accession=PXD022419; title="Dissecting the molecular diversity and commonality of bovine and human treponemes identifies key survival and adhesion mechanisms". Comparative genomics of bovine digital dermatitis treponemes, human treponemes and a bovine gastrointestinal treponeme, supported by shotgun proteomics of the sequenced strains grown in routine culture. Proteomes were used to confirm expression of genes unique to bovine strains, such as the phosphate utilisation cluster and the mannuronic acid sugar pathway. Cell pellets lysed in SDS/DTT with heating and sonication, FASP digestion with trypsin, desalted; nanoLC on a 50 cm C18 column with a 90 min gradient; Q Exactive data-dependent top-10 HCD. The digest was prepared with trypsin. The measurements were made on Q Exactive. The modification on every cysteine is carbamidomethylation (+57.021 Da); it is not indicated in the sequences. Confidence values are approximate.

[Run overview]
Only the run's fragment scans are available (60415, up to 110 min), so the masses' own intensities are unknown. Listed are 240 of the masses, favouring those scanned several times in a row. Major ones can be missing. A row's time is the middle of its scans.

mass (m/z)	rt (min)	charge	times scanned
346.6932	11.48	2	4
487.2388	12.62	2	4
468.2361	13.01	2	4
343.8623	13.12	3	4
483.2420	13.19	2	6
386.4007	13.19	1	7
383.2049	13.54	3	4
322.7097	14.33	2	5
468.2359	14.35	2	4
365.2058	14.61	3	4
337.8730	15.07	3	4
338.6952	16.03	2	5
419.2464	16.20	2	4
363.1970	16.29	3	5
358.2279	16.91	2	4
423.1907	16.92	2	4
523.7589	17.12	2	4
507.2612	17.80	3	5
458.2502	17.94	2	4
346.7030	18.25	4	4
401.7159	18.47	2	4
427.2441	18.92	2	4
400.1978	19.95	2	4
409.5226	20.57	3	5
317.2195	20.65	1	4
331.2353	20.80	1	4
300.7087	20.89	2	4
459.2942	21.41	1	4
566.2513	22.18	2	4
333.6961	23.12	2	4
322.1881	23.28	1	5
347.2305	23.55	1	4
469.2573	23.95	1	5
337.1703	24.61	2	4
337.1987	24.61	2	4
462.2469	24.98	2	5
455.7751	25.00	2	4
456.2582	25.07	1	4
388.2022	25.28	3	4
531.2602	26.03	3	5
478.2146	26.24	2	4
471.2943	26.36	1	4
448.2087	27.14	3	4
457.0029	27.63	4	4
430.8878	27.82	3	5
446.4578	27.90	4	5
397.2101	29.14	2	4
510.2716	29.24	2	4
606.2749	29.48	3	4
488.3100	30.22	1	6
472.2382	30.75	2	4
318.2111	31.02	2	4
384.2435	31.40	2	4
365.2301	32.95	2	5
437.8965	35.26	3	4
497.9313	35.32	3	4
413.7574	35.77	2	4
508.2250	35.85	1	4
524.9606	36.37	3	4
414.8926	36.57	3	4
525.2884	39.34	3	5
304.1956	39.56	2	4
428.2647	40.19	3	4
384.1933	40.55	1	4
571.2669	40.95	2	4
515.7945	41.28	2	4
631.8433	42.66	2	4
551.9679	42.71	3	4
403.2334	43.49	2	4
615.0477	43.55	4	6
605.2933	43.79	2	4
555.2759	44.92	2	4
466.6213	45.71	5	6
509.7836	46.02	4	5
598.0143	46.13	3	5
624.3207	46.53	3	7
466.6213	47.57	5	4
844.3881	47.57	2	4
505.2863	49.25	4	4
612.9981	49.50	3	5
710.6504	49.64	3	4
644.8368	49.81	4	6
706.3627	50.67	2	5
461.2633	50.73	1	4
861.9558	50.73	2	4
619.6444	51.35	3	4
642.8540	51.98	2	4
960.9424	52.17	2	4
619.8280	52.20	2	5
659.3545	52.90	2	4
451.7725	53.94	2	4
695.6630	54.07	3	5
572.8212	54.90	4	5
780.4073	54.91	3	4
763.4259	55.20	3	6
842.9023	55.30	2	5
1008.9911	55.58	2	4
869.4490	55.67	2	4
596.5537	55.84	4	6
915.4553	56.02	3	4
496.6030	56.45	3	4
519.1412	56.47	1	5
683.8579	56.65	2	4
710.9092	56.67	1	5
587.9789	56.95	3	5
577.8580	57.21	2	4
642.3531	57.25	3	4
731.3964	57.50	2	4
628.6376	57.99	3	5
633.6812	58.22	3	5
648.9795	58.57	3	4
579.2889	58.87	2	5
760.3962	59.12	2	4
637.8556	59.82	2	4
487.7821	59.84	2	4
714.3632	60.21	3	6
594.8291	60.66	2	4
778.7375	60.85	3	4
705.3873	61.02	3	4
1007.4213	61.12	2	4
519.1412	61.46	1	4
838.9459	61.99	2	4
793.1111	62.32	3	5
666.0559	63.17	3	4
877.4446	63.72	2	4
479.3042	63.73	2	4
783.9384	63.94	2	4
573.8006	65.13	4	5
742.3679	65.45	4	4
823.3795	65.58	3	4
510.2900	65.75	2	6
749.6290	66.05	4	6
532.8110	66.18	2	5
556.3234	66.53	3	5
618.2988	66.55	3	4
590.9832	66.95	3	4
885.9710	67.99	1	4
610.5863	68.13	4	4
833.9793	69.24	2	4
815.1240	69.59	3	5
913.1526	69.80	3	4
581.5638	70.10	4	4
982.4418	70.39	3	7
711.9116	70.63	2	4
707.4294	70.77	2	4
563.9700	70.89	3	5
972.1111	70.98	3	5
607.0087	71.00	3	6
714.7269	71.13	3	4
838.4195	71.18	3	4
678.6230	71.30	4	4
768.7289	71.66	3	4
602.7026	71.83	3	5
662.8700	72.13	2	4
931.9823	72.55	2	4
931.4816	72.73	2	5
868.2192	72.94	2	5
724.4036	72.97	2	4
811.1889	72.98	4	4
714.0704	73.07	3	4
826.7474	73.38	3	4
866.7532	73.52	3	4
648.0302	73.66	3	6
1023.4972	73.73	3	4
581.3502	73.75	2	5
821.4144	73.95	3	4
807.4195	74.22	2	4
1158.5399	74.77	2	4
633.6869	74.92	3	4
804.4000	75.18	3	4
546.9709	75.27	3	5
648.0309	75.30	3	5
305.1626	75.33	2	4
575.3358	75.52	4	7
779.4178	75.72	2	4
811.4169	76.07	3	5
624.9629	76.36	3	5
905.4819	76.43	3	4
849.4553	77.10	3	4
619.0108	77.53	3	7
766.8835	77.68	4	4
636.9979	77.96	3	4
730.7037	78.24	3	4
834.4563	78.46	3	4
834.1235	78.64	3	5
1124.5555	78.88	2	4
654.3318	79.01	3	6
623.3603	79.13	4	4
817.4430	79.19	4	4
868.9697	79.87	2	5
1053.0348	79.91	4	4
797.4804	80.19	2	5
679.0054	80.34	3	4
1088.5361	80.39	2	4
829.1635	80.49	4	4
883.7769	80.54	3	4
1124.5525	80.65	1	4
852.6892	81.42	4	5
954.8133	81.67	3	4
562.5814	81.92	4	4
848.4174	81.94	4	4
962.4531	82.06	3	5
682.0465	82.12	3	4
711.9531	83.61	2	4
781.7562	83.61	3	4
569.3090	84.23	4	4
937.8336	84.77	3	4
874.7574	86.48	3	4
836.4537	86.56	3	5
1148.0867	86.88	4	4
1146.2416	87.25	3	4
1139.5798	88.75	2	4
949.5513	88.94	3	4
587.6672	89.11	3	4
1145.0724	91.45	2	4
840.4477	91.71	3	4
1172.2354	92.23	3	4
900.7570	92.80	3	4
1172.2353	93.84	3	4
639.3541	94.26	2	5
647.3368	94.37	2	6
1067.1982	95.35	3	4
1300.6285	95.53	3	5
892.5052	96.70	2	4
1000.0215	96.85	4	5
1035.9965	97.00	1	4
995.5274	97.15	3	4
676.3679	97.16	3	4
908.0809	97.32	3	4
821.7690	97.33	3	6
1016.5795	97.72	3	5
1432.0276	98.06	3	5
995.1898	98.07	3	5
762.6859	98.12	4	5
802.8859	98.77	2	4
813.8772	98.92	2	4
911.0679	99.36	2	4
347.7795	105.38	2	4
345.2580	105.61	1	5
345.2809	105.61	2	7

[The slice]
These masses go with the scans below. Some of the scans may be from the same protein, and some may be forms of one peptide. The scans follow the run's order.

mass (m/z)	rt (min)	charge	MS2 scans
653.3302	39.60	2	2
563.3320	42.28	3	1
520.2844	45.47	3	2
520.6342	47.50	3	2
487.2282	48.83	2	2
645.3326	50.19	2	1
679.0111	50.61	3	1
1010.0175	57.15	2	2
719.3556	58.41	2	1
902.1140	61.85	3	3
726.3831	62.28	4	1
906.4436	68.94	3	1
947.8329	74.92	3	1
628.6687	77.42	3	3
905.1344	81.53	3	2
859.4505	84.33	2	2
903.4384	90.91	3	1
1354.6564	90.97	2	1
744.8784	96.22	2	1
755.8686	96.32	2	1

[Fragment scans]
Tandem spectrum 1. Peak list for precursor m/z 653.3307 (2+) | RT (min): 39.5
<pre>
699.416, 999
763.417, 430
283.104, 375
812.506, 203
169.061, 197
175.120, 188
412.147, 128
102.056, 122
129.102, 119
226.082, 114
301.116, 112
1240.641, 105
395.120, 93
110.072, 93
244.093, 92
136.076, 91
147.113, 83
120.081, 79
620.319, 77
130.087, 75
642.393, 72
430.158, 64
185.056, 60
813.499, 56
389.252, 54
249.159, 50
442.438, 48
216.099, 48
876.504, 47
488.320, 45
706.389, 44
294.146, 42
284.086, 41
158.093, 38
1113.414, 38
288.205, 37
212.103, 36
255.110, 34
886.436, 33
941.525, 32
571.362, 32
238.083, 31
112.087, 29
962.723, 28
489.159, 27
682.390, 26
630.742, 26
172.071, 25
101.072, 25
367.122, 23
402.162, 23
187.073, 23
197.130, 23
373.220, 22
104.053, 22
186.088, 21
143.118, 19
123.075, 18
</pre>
Proposed peptide: EGNEIGAM(ox)VTLR, probability 0.99
Peak labels:
102.056	a1
104.053	imm M
112.087	imm R-NH3
158.093	y1-NH3
169.061	b2-H2O
175.120	y1
187.073	b2
283.104	b3-H2O
284.086	b3-NH3
288.205	y2
301.116	b3
389.252	y3
402.162	a4
412.147	b4-H2O
430.158	b4
488.320	y4
571.362	y5-CH4SO
642.393	y6-CH4SO
699.416	y7-CH4SO
706.389	y6
763.417	y7
812.506	y8-CH4SO
876.504	y8

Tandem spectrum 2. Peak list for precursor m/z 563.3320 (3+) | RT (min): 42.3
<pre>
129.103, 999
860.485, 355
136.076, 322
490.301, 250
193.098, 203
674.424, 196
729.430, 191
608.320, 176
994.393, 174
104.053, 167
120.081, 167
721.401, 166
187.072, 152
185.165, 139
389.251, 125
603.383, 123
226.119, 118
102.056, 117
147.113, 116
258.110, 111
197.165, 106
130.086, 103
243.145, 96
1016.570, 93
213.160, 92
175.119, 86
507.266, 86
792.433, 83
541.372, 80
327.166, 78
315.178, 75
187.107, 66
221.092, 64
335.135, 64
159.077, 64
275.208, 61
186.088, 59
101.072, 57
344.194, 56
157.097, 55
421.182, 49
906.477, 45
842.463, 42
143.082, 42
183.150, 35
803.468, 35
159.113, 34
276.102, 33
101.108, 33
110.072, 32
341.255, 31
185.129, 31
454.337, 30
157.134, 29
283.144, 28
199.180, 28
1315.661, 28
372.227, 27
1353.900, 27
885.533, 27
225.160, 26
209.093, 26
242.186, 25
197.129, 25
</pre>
Proposed peptide: KIVLSMGVGEALTNKK, probability 0.99
Peak labels:
101.108	a1
102.056	imm E
104.053	imm M
129.103	y1-H2O
130.086	y1-NH3
147.113	y1
225.160	b2-NH3
242.186	b2
258.110	internal GEA
275.208	y2
276.102	internal SMG
341.255	b3
344.194	internal TNK
372.227	y3-NH3
389.251	y3
454.337	b4
490.301	y4
541.372	b5
603.383	y5
674.424	y6
729.430	b7
803.468	y7
842.463	y8-H2O
860.485	y8
885.533	b9
1016.570	y10

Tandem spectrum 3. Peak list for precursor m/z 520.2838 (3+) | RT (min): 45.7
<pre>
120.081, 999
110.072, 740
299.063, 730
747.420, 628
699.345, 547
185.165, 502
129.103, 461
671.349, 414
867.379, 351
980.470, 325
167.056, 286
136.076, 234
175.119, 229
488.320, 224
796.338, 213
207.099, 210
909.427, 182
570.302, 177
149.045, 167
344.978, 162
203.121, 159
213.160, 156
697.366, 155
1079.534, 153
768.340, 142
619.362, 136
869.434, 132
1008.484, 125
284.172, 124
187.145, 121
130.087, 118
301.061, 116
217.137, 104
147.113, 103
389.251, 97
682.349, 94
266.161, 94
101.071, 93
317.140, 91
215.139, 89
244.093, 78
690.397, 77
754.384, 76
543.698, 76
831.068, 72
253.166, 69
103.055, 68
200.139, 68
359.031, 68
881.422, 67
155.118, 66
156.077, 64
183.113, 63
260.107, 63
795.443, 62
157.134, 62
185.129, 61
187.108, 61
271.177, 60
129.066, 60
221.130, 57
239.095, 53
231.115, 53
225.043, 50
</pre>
Relative to scan 1, the neutral mass is about 253.18 Da heavier. Recurring here: that scan's y1, y3 and y4.
Proposed peptide: LREGNEIGAMVTLR, probability 0.99
Peak labels:
175.119	y1
253.166	b2-NH3
260.107	internal GAM
271.177	y2-NH3
389.251	y3
488.320	y4
570.302	b5
619.362	y5
671.349	a6
690.397	y6
699.345	b6
747.420	y7

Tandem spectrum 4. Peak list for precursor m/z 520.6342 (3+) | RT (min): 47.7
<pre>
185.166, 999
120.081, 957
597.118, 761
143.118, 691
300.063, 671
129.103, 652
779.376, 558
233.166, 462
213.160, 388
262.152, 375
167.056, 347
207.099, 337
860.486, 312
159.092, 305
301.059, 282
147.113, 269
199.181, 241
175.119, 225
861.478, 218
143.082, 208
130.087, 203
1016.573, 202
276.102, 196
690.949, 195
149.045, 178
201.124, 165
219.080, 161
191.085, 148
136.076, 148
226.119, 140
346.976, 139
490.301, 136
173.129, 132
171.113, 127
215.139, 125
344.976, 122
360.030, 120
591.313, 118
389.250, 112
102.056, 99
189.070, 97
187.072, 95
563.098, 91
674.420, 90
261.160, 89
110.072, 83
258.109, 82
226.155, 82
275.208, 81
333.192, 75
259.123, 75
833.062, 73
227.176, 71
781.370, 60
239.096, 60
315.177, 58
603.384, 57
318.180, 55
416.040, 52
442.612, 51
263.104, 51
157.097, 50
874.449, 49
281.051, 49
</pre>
Relative to scan 2, the neutral mass is about 128.09 Da lighter. Recurring here: that scan's y1, y2, y3, y4, y5, y6, y8 and y10. Shifted by that mass: scan 2's b3 to 213.160 (b2 here).
Proposed peptide: IVLSMGVGEALTNKK, probability 0.99
Peak labels:
102.056	imm E
129.103	y1-H2O
130.087	y1-NH3
147.113	y1
185.166	a2
213.160	b2
258.109	internal GEA
275.208	y2
276.102	internal SMG
389.250	y3
490.301	y4
603.384	y5
674.420	y6
860.486	y8
1016.573	y10

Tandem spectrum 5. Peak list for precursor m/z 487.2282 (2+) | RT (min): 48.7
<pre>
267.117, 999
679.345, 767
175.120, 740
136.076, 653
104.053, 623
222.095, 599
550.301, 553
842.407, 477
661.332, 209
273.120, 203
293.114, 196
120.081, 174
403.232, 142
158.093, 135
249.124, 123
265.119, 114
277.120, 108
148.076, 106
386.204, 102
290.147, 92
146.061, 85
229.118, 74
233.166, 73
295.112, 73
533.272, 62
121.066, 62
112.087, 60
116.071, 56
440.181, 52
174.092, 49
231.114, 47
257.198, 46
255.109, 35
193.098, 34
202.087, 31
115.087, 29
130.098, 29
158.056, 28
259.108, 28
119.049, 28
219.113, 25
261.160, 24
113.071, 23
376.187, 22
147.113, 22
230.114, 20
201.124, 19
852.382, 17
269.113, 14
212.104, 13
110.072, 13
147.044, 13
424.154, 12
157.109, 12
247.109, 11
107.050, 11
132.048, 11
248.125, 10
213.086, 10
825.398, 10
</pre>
Proposed peptide: MYEFLDR, probability 0.99
Peak labels:
104.053	imm M
112.087	imm R-NH3
120.081	imm F
136.076	imm Y
157.109	y1-H2O
158.093	y1-NH3
175.120	y1
201.124	internal LD-CO
229.118	internal LD
233.166	internal FL-CO
249.124	internal EF-CO
259.108	internal EF-H2O
261.160	internal FL
265.119	internal YE-CO
267.117	a2
273.120	y2-NH3
277.120	internal EF
290.147	y2
293.114	internal YE
295.112	b2
376.187	internal FLD
386.204	y3-NH3
403.232	y3
424.154	b3
440.181	internal YEF
533.272	y4-NH3
550.301	y4
661.332	y5-H2O
679.345	y5
842.407	y6

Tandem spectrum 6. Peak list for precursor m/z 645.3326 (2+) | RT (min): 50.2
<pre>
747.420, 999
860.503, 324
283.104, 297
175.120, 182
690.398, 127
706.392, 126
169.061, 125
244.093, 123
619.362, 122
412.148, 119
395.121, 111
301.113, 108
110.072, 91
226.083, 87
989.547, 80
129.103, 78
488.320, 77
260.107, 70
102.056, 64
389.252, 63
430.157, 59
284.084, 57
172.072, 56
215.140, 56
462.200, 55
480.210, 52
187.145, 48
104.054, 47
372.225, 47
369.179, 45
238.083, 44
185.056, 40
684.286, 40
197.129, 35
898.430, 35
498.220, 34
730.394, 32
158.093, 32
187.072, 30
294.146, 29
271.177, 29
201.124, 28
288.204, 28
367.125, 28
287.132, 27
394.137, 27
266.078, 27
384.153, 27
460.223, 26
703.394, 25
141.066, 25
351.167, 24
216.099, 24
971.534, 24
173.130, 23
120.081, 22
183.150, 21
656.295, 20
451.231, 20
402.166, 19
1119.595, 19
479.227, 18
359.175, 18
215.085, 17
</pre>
Against scan 1, the neutral mass is about 16.00 Da lighter. The peaks in common include that scan's b2, b3, b4, y1, y2, y3 and y4. Shifted by that mass: scan 1's y6 to 690.398, y7 to 747.420, y8 to 860.503.
Proposed peptide: EGNEIGAMVTLR, probability 0.99
Peak labels:
102.056	a1
104.054	imm M
158.093	y1-NH3
169.061	b2-H2O
172.072	internal GN
173.130	internal VT-CO
175.120	y1
187.072	b2
187.145	internal TL-CO
197.129	internal TL-H2O
201.124	internal VT
215.140	internal TL
216.099	internal NE-CO
226.083	internal NE-H2O
244.093	internal NE
260.107	internal GAM
271.177	y2-NH3
283.104	b3-H2O
288.204	y2
301.113	b3
359.175	internal GAMV
372.225	y3-NH3
389.252	y3
402.166	a4
412.148	b4-H2O
430.157	b4
488.320	y4
619.362	y5
690.398	y6
730.394	y7-NH3
747.420	y7
860.503	y8
971.534	y9-H2O
989.547	y9

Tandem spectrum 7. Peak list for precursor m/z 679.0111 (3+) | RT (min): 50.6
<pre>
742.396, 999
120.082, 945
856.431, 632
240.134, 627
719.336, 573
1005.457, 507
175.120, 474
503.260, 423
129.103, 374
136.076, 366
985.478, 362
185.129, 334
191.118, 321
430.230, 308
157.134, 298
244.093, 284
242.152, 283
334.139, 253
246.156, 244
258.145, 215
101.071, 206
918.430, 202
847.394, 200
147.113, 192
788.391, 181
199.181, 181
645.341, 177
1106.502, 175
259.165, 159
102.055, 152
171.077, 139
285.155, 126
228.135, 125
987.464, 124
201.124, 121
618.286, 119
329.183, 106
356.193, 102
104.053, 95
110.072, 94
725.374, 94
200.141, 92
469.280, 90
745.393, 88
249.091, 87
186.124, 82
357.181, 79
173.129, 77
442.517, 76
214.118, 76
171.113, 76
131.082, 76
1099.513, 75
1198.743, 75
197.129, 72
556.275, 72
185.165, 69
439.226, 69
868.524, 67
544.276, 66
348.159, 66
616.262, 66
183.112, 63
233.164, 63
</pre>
Proposed peptide: IAGLNITM(ox)VTSAQTDQEAR, probability 0.99
Peak labels:
101.071	imm Q
102.055	imm E
104.053	imm M
157.134	a2
175.120	y1
185.129	b2
242.152	b3
246.156	y2
285.155	internal GLN
329.183	internal NIT
348.159	internal TM(ox)V
356.193	internal AGLN
469.280	b5
503.260	y4
618.286	y5
719.336	y6
847.394	y7
918.430	y8
987.464	y9-H2O
1005.457	y9
1106.502	y10

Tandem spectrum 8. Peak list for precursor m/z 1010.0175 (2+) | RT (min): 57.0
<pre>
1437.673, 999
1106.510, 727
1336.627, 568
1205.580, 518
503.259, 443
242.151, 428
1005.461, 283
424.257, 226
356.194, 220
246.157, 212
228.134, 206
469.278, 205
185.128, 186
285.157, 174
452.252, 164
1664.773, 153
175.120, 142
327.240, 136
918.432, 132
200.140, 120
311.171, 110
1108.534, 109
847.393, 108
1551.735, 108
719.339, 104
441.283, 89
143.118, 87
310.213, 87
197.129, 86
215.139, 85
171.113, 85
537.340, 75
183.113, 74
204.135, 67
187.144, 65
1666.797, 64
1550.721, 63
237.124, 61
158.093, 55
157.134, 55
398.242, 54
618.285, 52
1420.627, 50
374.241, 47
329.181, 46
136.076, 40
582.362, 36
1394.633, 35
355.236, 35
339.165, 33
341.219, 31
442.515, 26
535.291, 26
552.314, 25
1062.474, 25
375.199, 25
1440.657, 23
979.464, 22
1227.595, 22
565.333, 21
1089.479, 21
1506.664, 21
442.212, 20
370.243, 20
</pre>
Relative to scan 7, the neutral mass is about 15.99 Da lighter. Shared peaks include scan 7's y2, y4, y5, y6, y7, y8, y9 and y10.
Proposed peptide: IAGLNITMVTSAQTDQEAR, probability 0.99
Peak labels:
143.118	internal GL-CO
157.134	a2
158.093	y1-NH3
171.113	internal GL
175.120	y1
185.128	b2
187.144	internal IT-CO
197.129	internal IT-H2O
200.140	internal LN-CO
215.139	internal IT
228.134	internal LN
242.151	b3
246.157	y2
285.157	internal GLN
311.171	internal NIT-H2O
327.240	a4
329.181	internal NIT
341.219	internal LNI
355.236	b4
356.194	internal AGLN
375.199	y3
398.242	internal GLNI
441.283	a5
452.252	b5-NH3
469.278	b5
503.259	y4
565.333	b6-NH3
582.362	b6
618.285	y5
719.339	y6
847.393	y7
918.432	y8
1005.461	y9
1089.479	y10-NH3
1106.510	y10
1205.580	y11
1336.627	y12
1420.627	y13-NH3
1437.673	y13

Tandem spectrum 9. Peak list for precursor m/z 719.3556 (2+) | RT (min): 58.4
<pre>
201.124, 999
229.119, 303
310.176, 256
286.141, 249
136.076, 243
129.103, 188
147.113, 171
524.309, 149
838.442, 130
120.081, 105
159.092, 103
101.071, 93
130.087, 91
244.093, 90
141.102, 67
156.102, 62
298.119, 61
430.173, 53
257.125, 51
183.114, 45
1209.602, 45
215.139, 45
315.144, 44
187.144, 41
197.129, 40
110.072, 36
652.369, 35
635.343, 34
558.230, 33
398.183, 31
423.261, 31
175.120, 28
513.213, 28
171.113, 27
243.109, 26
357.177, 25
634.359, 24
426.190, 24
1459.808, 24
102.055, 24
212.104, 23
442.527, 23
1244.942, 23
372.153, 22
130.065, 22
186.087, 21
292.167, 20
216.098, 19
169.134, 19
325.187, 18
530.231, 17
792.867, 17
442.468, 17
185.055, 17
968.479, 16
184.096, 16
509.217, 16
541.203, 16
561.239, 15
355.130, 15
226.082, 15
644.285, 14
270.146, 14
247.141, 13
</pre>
Proposed peptide: DLGANEWQTLYK, probability 0.99
Peak labels:
101.071	imm Q
102.055	imm E
129.103	y1-H2O
130.087	y1-NH3
136.076	imm Y
147.113	y1
159.092	imm W
171.113	internal LG
186.087	internal AN
187.144	internal TL-CO
197.129	internal TL-H2O
201.124	a2
215.139	internal TL
216.098	internal NE-CO
226.082	internal NE-H2O
229.119	b2
243.109	internal GAN
244.093	internal NE
286.141	b3
292.167	y2-H2O
310.176	y2
315.144	internal WQ
357.177	b4
372.153	internal GANE
423.261	y3
430.173	internal NEW
524.309	y4
558.230	internal NEWQ
634.359	y5-H2O
635.343	y5-NH3
652.369	y5
838.442	y6
1209.602	y10

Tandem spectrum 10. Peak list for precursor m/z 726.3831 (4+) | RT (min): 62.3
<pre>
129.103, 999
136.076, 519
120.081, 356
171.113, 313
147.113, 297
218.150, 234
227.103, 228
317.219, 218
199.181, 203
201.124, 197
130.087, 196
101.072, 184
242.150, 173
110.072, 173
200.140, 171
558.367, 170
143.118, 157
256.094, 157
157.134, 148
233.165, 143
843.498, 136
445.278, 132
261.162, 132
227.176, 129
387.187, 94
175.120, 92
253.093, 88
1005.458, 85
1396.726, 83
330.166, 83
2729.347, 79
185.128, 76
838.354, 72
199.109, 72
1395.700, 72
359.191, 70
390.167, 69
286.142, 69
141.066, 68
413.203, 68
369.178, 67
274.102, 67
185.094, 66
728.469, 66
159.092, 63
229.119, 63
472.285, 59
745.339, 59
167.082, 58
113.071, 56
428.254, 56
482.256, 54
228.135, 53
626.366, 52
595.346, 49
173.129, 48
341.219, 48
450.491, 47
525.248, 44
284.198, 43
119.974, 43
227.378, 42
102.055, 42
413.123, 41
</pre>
Proposed peptide: LGTDILLQHDCIKPEYYDAVIQVAK, probability 0.90
Peak labels:
101.072	imm Q
102.055	imm E
110.072	imm H
129.103	y1-H2O
130.087	y1-NH3
136.076	imm Y
143.118	a2
147.113	y1
171.113	b2
200.140	y2-H2O
201.124	y2-NH3
218.150	y2
256.094	internal GTD-H2O
274.102	internal GTD
284.198	internal AVI
286.142	internal DAV
317.219	y3
330.166	internal TDI
341.219	internal VIQ
359.191	a4
369.178	b4-H2O
387.187	b4
390.167	internal PEY
413.123	internal HDC
428.254	y4-NH3
445.278	y4
558.367	y5
595.346	b6-H2O
728.469	y7
843.498	y8

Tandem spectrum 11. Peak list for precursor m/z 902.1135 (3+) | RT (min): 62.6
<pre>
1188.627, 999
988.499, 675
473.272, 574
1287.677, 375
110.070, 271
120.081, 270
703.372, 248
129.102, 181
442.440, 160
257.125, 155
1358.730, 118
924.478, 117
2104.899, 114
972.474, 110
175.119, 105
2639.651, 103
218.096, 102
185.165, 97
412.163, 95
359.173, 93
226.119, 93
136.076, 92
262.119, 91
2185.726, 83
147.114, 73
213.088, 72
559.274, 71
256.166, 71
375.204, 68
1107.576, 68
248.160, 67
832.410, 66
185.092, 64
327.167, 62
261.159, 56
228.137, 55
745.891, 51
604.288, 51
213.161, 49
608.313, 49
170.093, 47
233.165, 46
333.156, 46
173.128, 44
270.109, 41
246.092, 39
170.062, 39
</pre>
Proposed peptide: no peptide assigned
Seems to contain ions of: LFNAAVSLGVEANEITR (2+, m/z 902.49): y1 175.119, b2 261.159, b3 375.204, b7 703.372, y9 988.499, y11 1188.627, y13 1358.730

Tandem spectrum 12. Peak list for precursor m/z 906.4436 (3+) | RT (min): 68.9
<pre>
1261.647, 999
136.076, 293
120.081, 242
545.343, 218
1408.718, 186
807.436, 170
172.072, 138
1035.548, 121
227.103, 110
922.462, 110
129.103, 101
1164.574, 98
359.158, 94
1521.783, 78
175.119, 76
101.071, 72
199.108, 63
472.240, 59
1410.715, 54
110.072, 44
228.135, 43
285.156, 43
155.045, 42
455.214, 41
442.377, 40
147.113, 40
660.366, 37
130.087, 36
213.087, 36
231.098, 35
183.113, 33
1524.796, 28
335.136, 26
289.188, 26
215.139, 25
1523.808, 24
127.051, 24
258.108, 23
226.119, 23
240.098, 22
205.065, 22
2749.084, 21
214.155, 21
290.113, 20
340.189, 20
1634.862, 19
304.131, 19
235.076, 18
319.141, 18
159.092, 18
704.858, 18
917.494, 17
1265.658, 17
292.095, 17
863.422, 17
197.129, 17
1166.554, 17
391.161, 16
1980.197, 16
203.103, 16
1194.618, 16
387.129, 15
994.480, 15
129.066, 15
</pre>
Proposed peptide: GNYSM(ox)GVTEQIIFPEIDFDKIER, probability 0.99
Peak labels:
101.071	imm Q
120.081	imm F
136.076	imm Y
155.045	b2-NH3
172.072	b2
175.119	y1
199.108	internal PE-CO
203.103	internal TE-CO
205.065	internal M(ox)G
213.087	internal TE-H2O
227.103	internal PE
231.098	internal TE
235.076	internal SM(ox)
240.098	internal EQ-H2O
258.108	internal EQ
292.095	internal SM(ox)G
304.131	internal M(ox)GV
335.136	b3
340.189	internal PEI
359.158	internal TEQ
455.214	internal PEID
472.240	internal TEQI
545.343	y4
660.366	y5
704.858	y11(2+)
807.436	y6
922.462	y7
1035.548	y8
1164.574	y9
1261.647	y10
1408.718	y11
1521.783	y12
1634.862	y13

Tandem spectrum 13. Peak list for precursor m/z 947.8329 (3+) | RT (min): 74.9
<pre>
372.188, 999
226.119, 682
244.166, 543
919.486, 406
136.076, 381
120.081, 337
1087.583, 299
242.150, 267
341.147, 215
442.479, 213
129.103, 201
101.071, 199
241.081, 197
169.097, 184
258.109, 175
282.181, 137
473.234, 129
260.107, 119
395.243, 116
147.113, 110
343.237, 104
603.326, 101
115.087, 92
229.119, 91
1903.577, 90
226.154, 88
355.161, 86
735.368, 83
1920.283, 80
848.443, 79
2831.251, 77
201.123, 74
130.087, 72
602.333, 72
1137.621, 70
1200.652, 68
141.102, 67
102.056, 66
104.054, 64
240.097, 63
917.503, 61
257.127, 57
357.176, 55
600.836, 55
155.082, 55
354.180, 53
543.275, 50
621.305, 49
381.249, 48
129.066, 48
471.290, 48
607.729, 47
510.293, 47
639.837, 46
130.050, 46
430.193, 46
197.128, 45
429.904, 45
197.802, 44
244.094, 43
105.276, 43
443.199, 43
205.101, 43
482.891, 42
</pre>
Proposed peptide: KVYTENIAPALVEEFGYTTIMQVPK, probability 0.90
Peak labels:
101.071	imm Q
102.056	imm E
104.054	imm M
120.081	imm F
129.103	y1-H2O
130.087	y1-NH3
136.076	imm Y
147.113	y1
226.154	y2-H2O
244.166	y2
282.181	internal IAP
343.237	y3
357.176	internal ENI
381.249	internal PALV
471.290	y4
510.293	internal PALVE
600.836	b11(2+)
602.333	y5
603.326	b5-H2O
735.368	b6
848.443	b7
917.503	y8
919.486	b8
1087.583	b10
1200.652	b11

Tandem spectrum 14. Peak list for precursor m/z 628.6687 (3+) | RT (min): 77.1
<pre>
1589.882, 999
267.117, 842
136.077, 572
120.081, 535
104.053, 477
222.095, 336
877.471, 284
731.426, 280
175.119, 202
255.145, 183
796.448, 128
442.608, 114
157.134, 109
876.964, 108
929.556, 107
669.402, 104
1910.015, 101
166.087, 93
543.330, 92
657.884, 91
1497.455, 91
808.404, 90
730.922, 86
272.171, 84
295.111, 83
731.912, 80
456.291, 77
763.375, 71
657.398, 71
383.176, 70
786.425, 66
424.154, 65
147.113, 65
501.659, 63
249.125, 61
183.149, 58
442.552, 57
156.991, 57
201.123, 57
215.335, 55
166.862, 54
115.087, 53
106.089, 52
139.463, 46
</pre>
Relative to scan 5, this peptide measures about 910.54 Da heavier. The peaks in common include scan 5's b2, b3 and y1. Shifted by that mass: that scan's y5 to 1589.882 (y13 here).
Proposed peptide: MYEFLDRFINVALPR, probability 0.99
Peak labels:
104.053	imm M
120.081	imm F
136.077	imm Y
175.119	y1
255.145	y2-NH3
267.117	a2
272.171	y2
295.111	b2
424.154	b3
456.291	y4
543.330	y9(2+)
669.402	y6
730.922	y12(2+)
786.425	y13-H2O(2+)
876.964	y14(2+)
929.556	y8
1589.882	y13

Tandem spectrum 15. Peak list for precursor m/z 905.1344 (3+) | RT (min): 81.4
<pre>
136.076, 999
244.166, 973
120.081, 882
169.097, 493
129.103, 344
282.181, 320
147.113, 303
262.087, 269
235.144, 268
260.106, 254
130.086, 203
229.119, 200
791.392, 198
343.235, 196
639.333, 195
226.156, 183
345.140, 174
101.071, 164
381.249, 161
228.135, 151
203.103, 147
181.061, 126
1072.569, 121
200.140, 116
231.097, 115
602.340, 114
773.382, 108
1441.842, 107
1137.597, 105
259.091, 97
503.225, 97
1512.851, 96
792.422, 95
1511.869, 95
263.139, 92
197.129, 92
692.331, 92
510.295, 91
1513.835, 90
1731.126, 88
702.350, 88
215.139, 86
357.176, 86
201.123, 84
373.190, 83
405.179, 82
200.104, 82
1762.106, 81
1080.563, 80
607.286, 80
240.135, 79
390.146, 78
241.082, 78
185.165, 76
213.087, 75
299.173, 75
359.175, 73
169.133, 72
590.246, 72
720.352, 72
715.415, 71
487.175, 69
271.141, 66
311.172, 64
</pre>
Relative to scan 13, this peptide measures about 128.10 Da lighter. Recurring here: that scan's y1, y2, y3 and y5. Moved by the same mass: that scan's b7 to 720.352 (b6 here), b8 to 791.392 (b7 here), b11 to 1072.569 (b10 here).
Proposed peptide: VYTENIAPALVEEFGYTTIMQVPK, probability 0.90
Peak labels:
101.071	imm Q
120.081	imm F
129.103	y1-H2O
130.086	y1-NH3
136.076	imm Y
147.113	y1
169.097	internal AP
169.133	internal VP-CO
197.129	internal VP
200.140	internal NI-CO
201.123	internal VE-CO
203.103	internal TT
213.087	internal TE-H2O
215.139	internal TI
226.156	y2-H2O
228.135	internal NI
229.119	internal VE
231.097	internal TE
235.144	a2
240.135	internal APA
241.082	internal EE-H2O
244.166	y2
259.091	internal EE
260.106	internal MQ
263.139	b2
282.181	internal IAP
299.173	internal NIA
343.235	y3
345.140	internal TEN
357.176	internal ENI
359.175	internal MQV
373.190	internal IMQ
381.249	internal PALV
510.295	internal PALVE
590.246	b5-NH3
602.340	y5
639.333	internal PALVEE
702.350	b6-H2O
715.415	y6
720.352	b6
773.382	b7-H2O
791.392	b7
1072.569	b10
1137.597	y10

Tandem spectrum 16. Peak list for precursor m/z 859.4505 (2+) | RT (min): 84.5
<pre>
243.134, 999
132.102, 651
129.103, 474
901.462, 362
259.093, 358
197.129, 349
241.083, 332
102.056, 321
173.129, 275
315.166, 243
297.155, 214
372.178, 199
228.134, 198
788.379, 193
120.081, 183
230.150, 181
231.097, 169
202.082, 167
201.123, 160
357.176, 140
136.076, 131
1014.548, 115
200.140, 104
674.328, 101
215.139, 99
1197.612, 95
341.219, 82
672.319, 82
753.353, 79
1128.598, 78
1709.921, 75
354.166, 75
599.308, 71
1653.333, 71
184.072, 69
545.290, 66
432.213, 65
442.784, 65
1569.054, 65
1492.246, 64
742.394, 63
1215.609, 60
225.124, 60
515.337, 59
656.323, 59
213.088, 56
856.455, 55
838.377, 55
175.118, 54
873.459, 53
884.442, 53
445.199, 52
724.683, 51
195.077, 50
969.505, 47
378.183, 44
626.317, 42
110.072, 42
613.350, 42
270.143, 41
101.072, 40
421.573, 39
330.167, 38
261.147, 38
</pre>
Proposed peptide: TKSDLENLLNSIEEL, probability 0.99
Peak labels:
102.056	imm E
132.102	y1
230.150	b2
243.134	y2-H2O
261.147	y2
297.155	internal LNS-H2O
315.166	internal LNS
330.167	internal SIE
341.219	internal NLL
357.176	internal LEN
372.178	y3-H2O
432.213	b4
545.290	b5
599.308	b11-H2O(2+)
656.323	b6-H2O
674.328	b6
788.379	b7
884.442	b8-NH3
901.462	b8
1014.548	b9
1128.598	b10
1197.612	b11-H2O
1215.609	b11

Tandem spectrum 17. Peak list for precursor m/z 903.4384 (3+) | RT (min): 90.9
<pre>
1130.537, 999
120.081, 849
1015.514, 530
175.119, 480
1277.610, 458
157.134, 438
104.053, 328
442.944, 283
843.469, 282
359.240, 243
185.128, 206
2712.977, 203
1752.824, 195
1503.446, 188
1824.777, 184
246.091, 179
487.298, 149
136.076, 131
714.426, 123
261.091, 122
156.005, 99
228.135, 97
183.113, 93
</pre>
Proposed peptide: ALTEEGIMEVMNLFDGDENIQALR, probability 0.90
Peak labels:
104.053	imm M
120.081	imm F
157.134	a2
175.119	y1
185.128	b2
228.135	internal NL
246.091	internal MN
261.091	internal ME
359.240	y3
487.298	y4
714.426	y6
843.469	y7
1015.514	y9
1130.537	y10
1277.610	y11

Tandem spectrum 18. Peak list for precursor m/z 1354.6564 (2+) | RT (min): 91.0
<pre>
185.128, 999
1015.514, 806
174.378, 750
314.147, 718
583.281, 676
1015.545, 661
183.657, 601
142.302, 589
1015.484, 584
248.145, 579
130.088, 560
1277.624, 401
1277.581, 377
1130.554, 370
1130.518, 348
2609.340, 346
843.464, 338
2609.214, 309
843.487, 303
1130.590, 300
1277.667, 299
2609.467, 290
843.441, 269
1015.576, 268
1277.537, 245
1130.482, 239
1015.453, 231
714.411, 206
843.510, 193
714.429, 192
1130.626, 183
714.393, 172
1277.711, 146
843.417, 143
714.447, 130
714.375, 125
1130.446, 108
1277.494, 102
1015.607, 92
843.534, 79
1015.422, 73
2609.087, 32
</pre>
Same neutral mass as scan 17, at another charge and at about the same time. Recurring here: that scan's b2, y6, y7, y9, y10 and y11.
Proposed peptide: ALTEEGIMEVMNLFDGDENIQALR, probability 0.90
Peak labels:
185.128	b2
583.281	b6-H2O
714.375	b7
714.429	y6
843.464	y7
1015.514	y9
1130.554	y10
1277.624	y11

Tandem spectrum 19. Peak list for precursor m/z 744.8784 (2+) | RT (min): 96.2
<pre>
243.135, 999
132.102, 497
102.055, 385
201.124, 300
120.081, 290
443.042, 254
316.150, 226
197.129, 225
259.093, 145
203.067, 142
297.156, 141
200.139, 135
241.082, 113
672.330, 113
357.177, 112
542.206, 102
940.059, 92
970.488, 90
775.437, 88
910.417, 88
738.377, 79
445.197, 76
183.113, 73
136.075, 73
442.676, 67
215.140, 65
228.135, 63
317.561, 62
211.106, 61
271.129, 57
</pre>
Relative to scan 16, this peptide measures about 229.14 Da lighter. Shared peaks include that scan's y1. Shifted by that mass: scan 16's b4 to 203.067 (b2 here), b5 to 316.150 (b3 here).
Proposed peptide: SDLENLLNSIEEL, probability 0.90
Peak labels:
102.055	imm E
132.102	y1
183.113	internal SI-H2O
200.139	internal NL-CO
201.124	internal SI
203.067	b2
228.135	internal NL
241.082	internal EE-H2O
243.135	y2-H2O
259.093	internal EE
316.150	b3
357.177	internal LEN
445.197	b4
542.206	b5-NH3

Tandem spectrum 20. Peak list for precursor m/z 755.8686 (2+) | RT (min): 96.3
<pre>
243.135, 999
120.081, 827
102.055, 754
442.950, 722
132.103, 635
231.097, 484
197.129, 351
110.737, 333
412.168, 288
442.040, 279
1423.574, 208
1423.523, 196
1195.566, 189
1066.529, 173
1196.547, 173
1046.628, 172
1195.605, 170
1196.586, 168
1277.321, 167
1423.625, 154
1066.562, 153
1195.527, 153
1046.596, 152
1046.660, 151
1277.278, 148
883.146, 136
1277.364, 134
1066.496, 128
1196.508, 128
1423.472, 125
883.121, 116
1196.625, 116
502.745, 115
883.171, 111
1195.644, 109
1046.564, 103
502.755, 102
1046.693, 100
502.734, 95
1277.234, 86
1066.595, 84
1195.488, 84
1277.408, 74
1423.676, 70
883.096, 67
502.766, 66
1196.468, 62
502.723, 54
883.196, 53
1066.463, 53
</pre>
Proposed peptide: SDLENLLNSIEEL with a sodium ion in place of a proton (+21.982 Da) (unlocalised), probability 0.40
Peak labels:
102.055	imm E
132.103	y1
243.135	y2-H2O
412.168	y3
1066.529	y9
1195.566	y10
1423.676	y12

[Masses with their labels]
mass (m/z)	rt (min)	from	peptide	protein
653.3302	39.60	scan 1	EGNEIGAM(ox)VTLR	rplE
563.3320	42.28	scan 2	KIVLSMGVGEALTNKK	rplE
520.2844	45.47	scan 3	LREGNEIGAMVTLR	rplE
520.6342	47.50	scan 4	IVLSMGVGEALTNKK	rplE
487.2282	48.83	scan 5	MYEFLDR	rplE
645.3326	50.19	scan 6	EGNEIGAMVTLR	rplE
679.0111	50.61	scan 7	IAGLNITM(ox)VTSAQTDQEAR	rplE
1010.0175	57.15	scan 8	IAGLNITMVTSAQTDQEAR	rplE
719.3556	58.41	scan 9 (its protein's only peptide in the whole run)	DLGANEWQTLYK	ABC transporter permease (A0A0B7GU17) (rests on one peptide)
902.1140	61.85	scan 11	unlabelled	-
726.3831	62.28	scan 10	LGTDILLQHDCIKPEYYDAVIQVAK	ulaC
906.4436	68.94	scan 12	GNYSM(ox)GVTEQIIFPEIDFDKIER	rplE
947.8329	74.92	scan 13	KVYTENIAPALVEEFGYTTIMQVPK	rplE
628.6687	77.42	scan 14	MYEFLDRFINVALPR	rplE
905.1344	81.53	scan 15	VYTENIAPALVEEFGYTTIMQVPK	rplE
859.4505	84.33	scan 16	TKSDLENLLNSIEEL	ulaC
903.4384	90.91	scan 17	ALTEEGIMEVMNLFDGDENIQALR	ulaC
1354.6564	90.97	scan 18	ALTEEGIMEVMNLFDGDENIQALR	ulaC
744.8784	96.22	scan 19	SDLENLLNSIEEL	ulaC
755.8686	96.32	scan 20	SDLENLLNSIEEL with a sodium ion in place of a proton (+21.982 Da); the site is not settled (only a guess)	ulaC, if the peptide is right

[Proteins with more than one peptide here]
- Scans 1, 2, 3, 4, 5, 6, 7, 8, 12, 13, 14 and 15: 10 peptides of Large ribosomal subunit protein uL5 (rplE, A0A0B7GX58, Treponema phagedenis). These scans cover residues 10-34, 37-52, 83-96, 100-114 and 130-171 of its 183 residues.
- Scans 10, 16, 17, 18 and 19: 4 peptides of Ascorbate-specific PTS system EIIA component (ulaC, A0A0B7GT00, Treponema phagedenis). These scans cover residues 27-51, 111-134 and 138-152 of its 152 residues. Scan 20 may belong here too.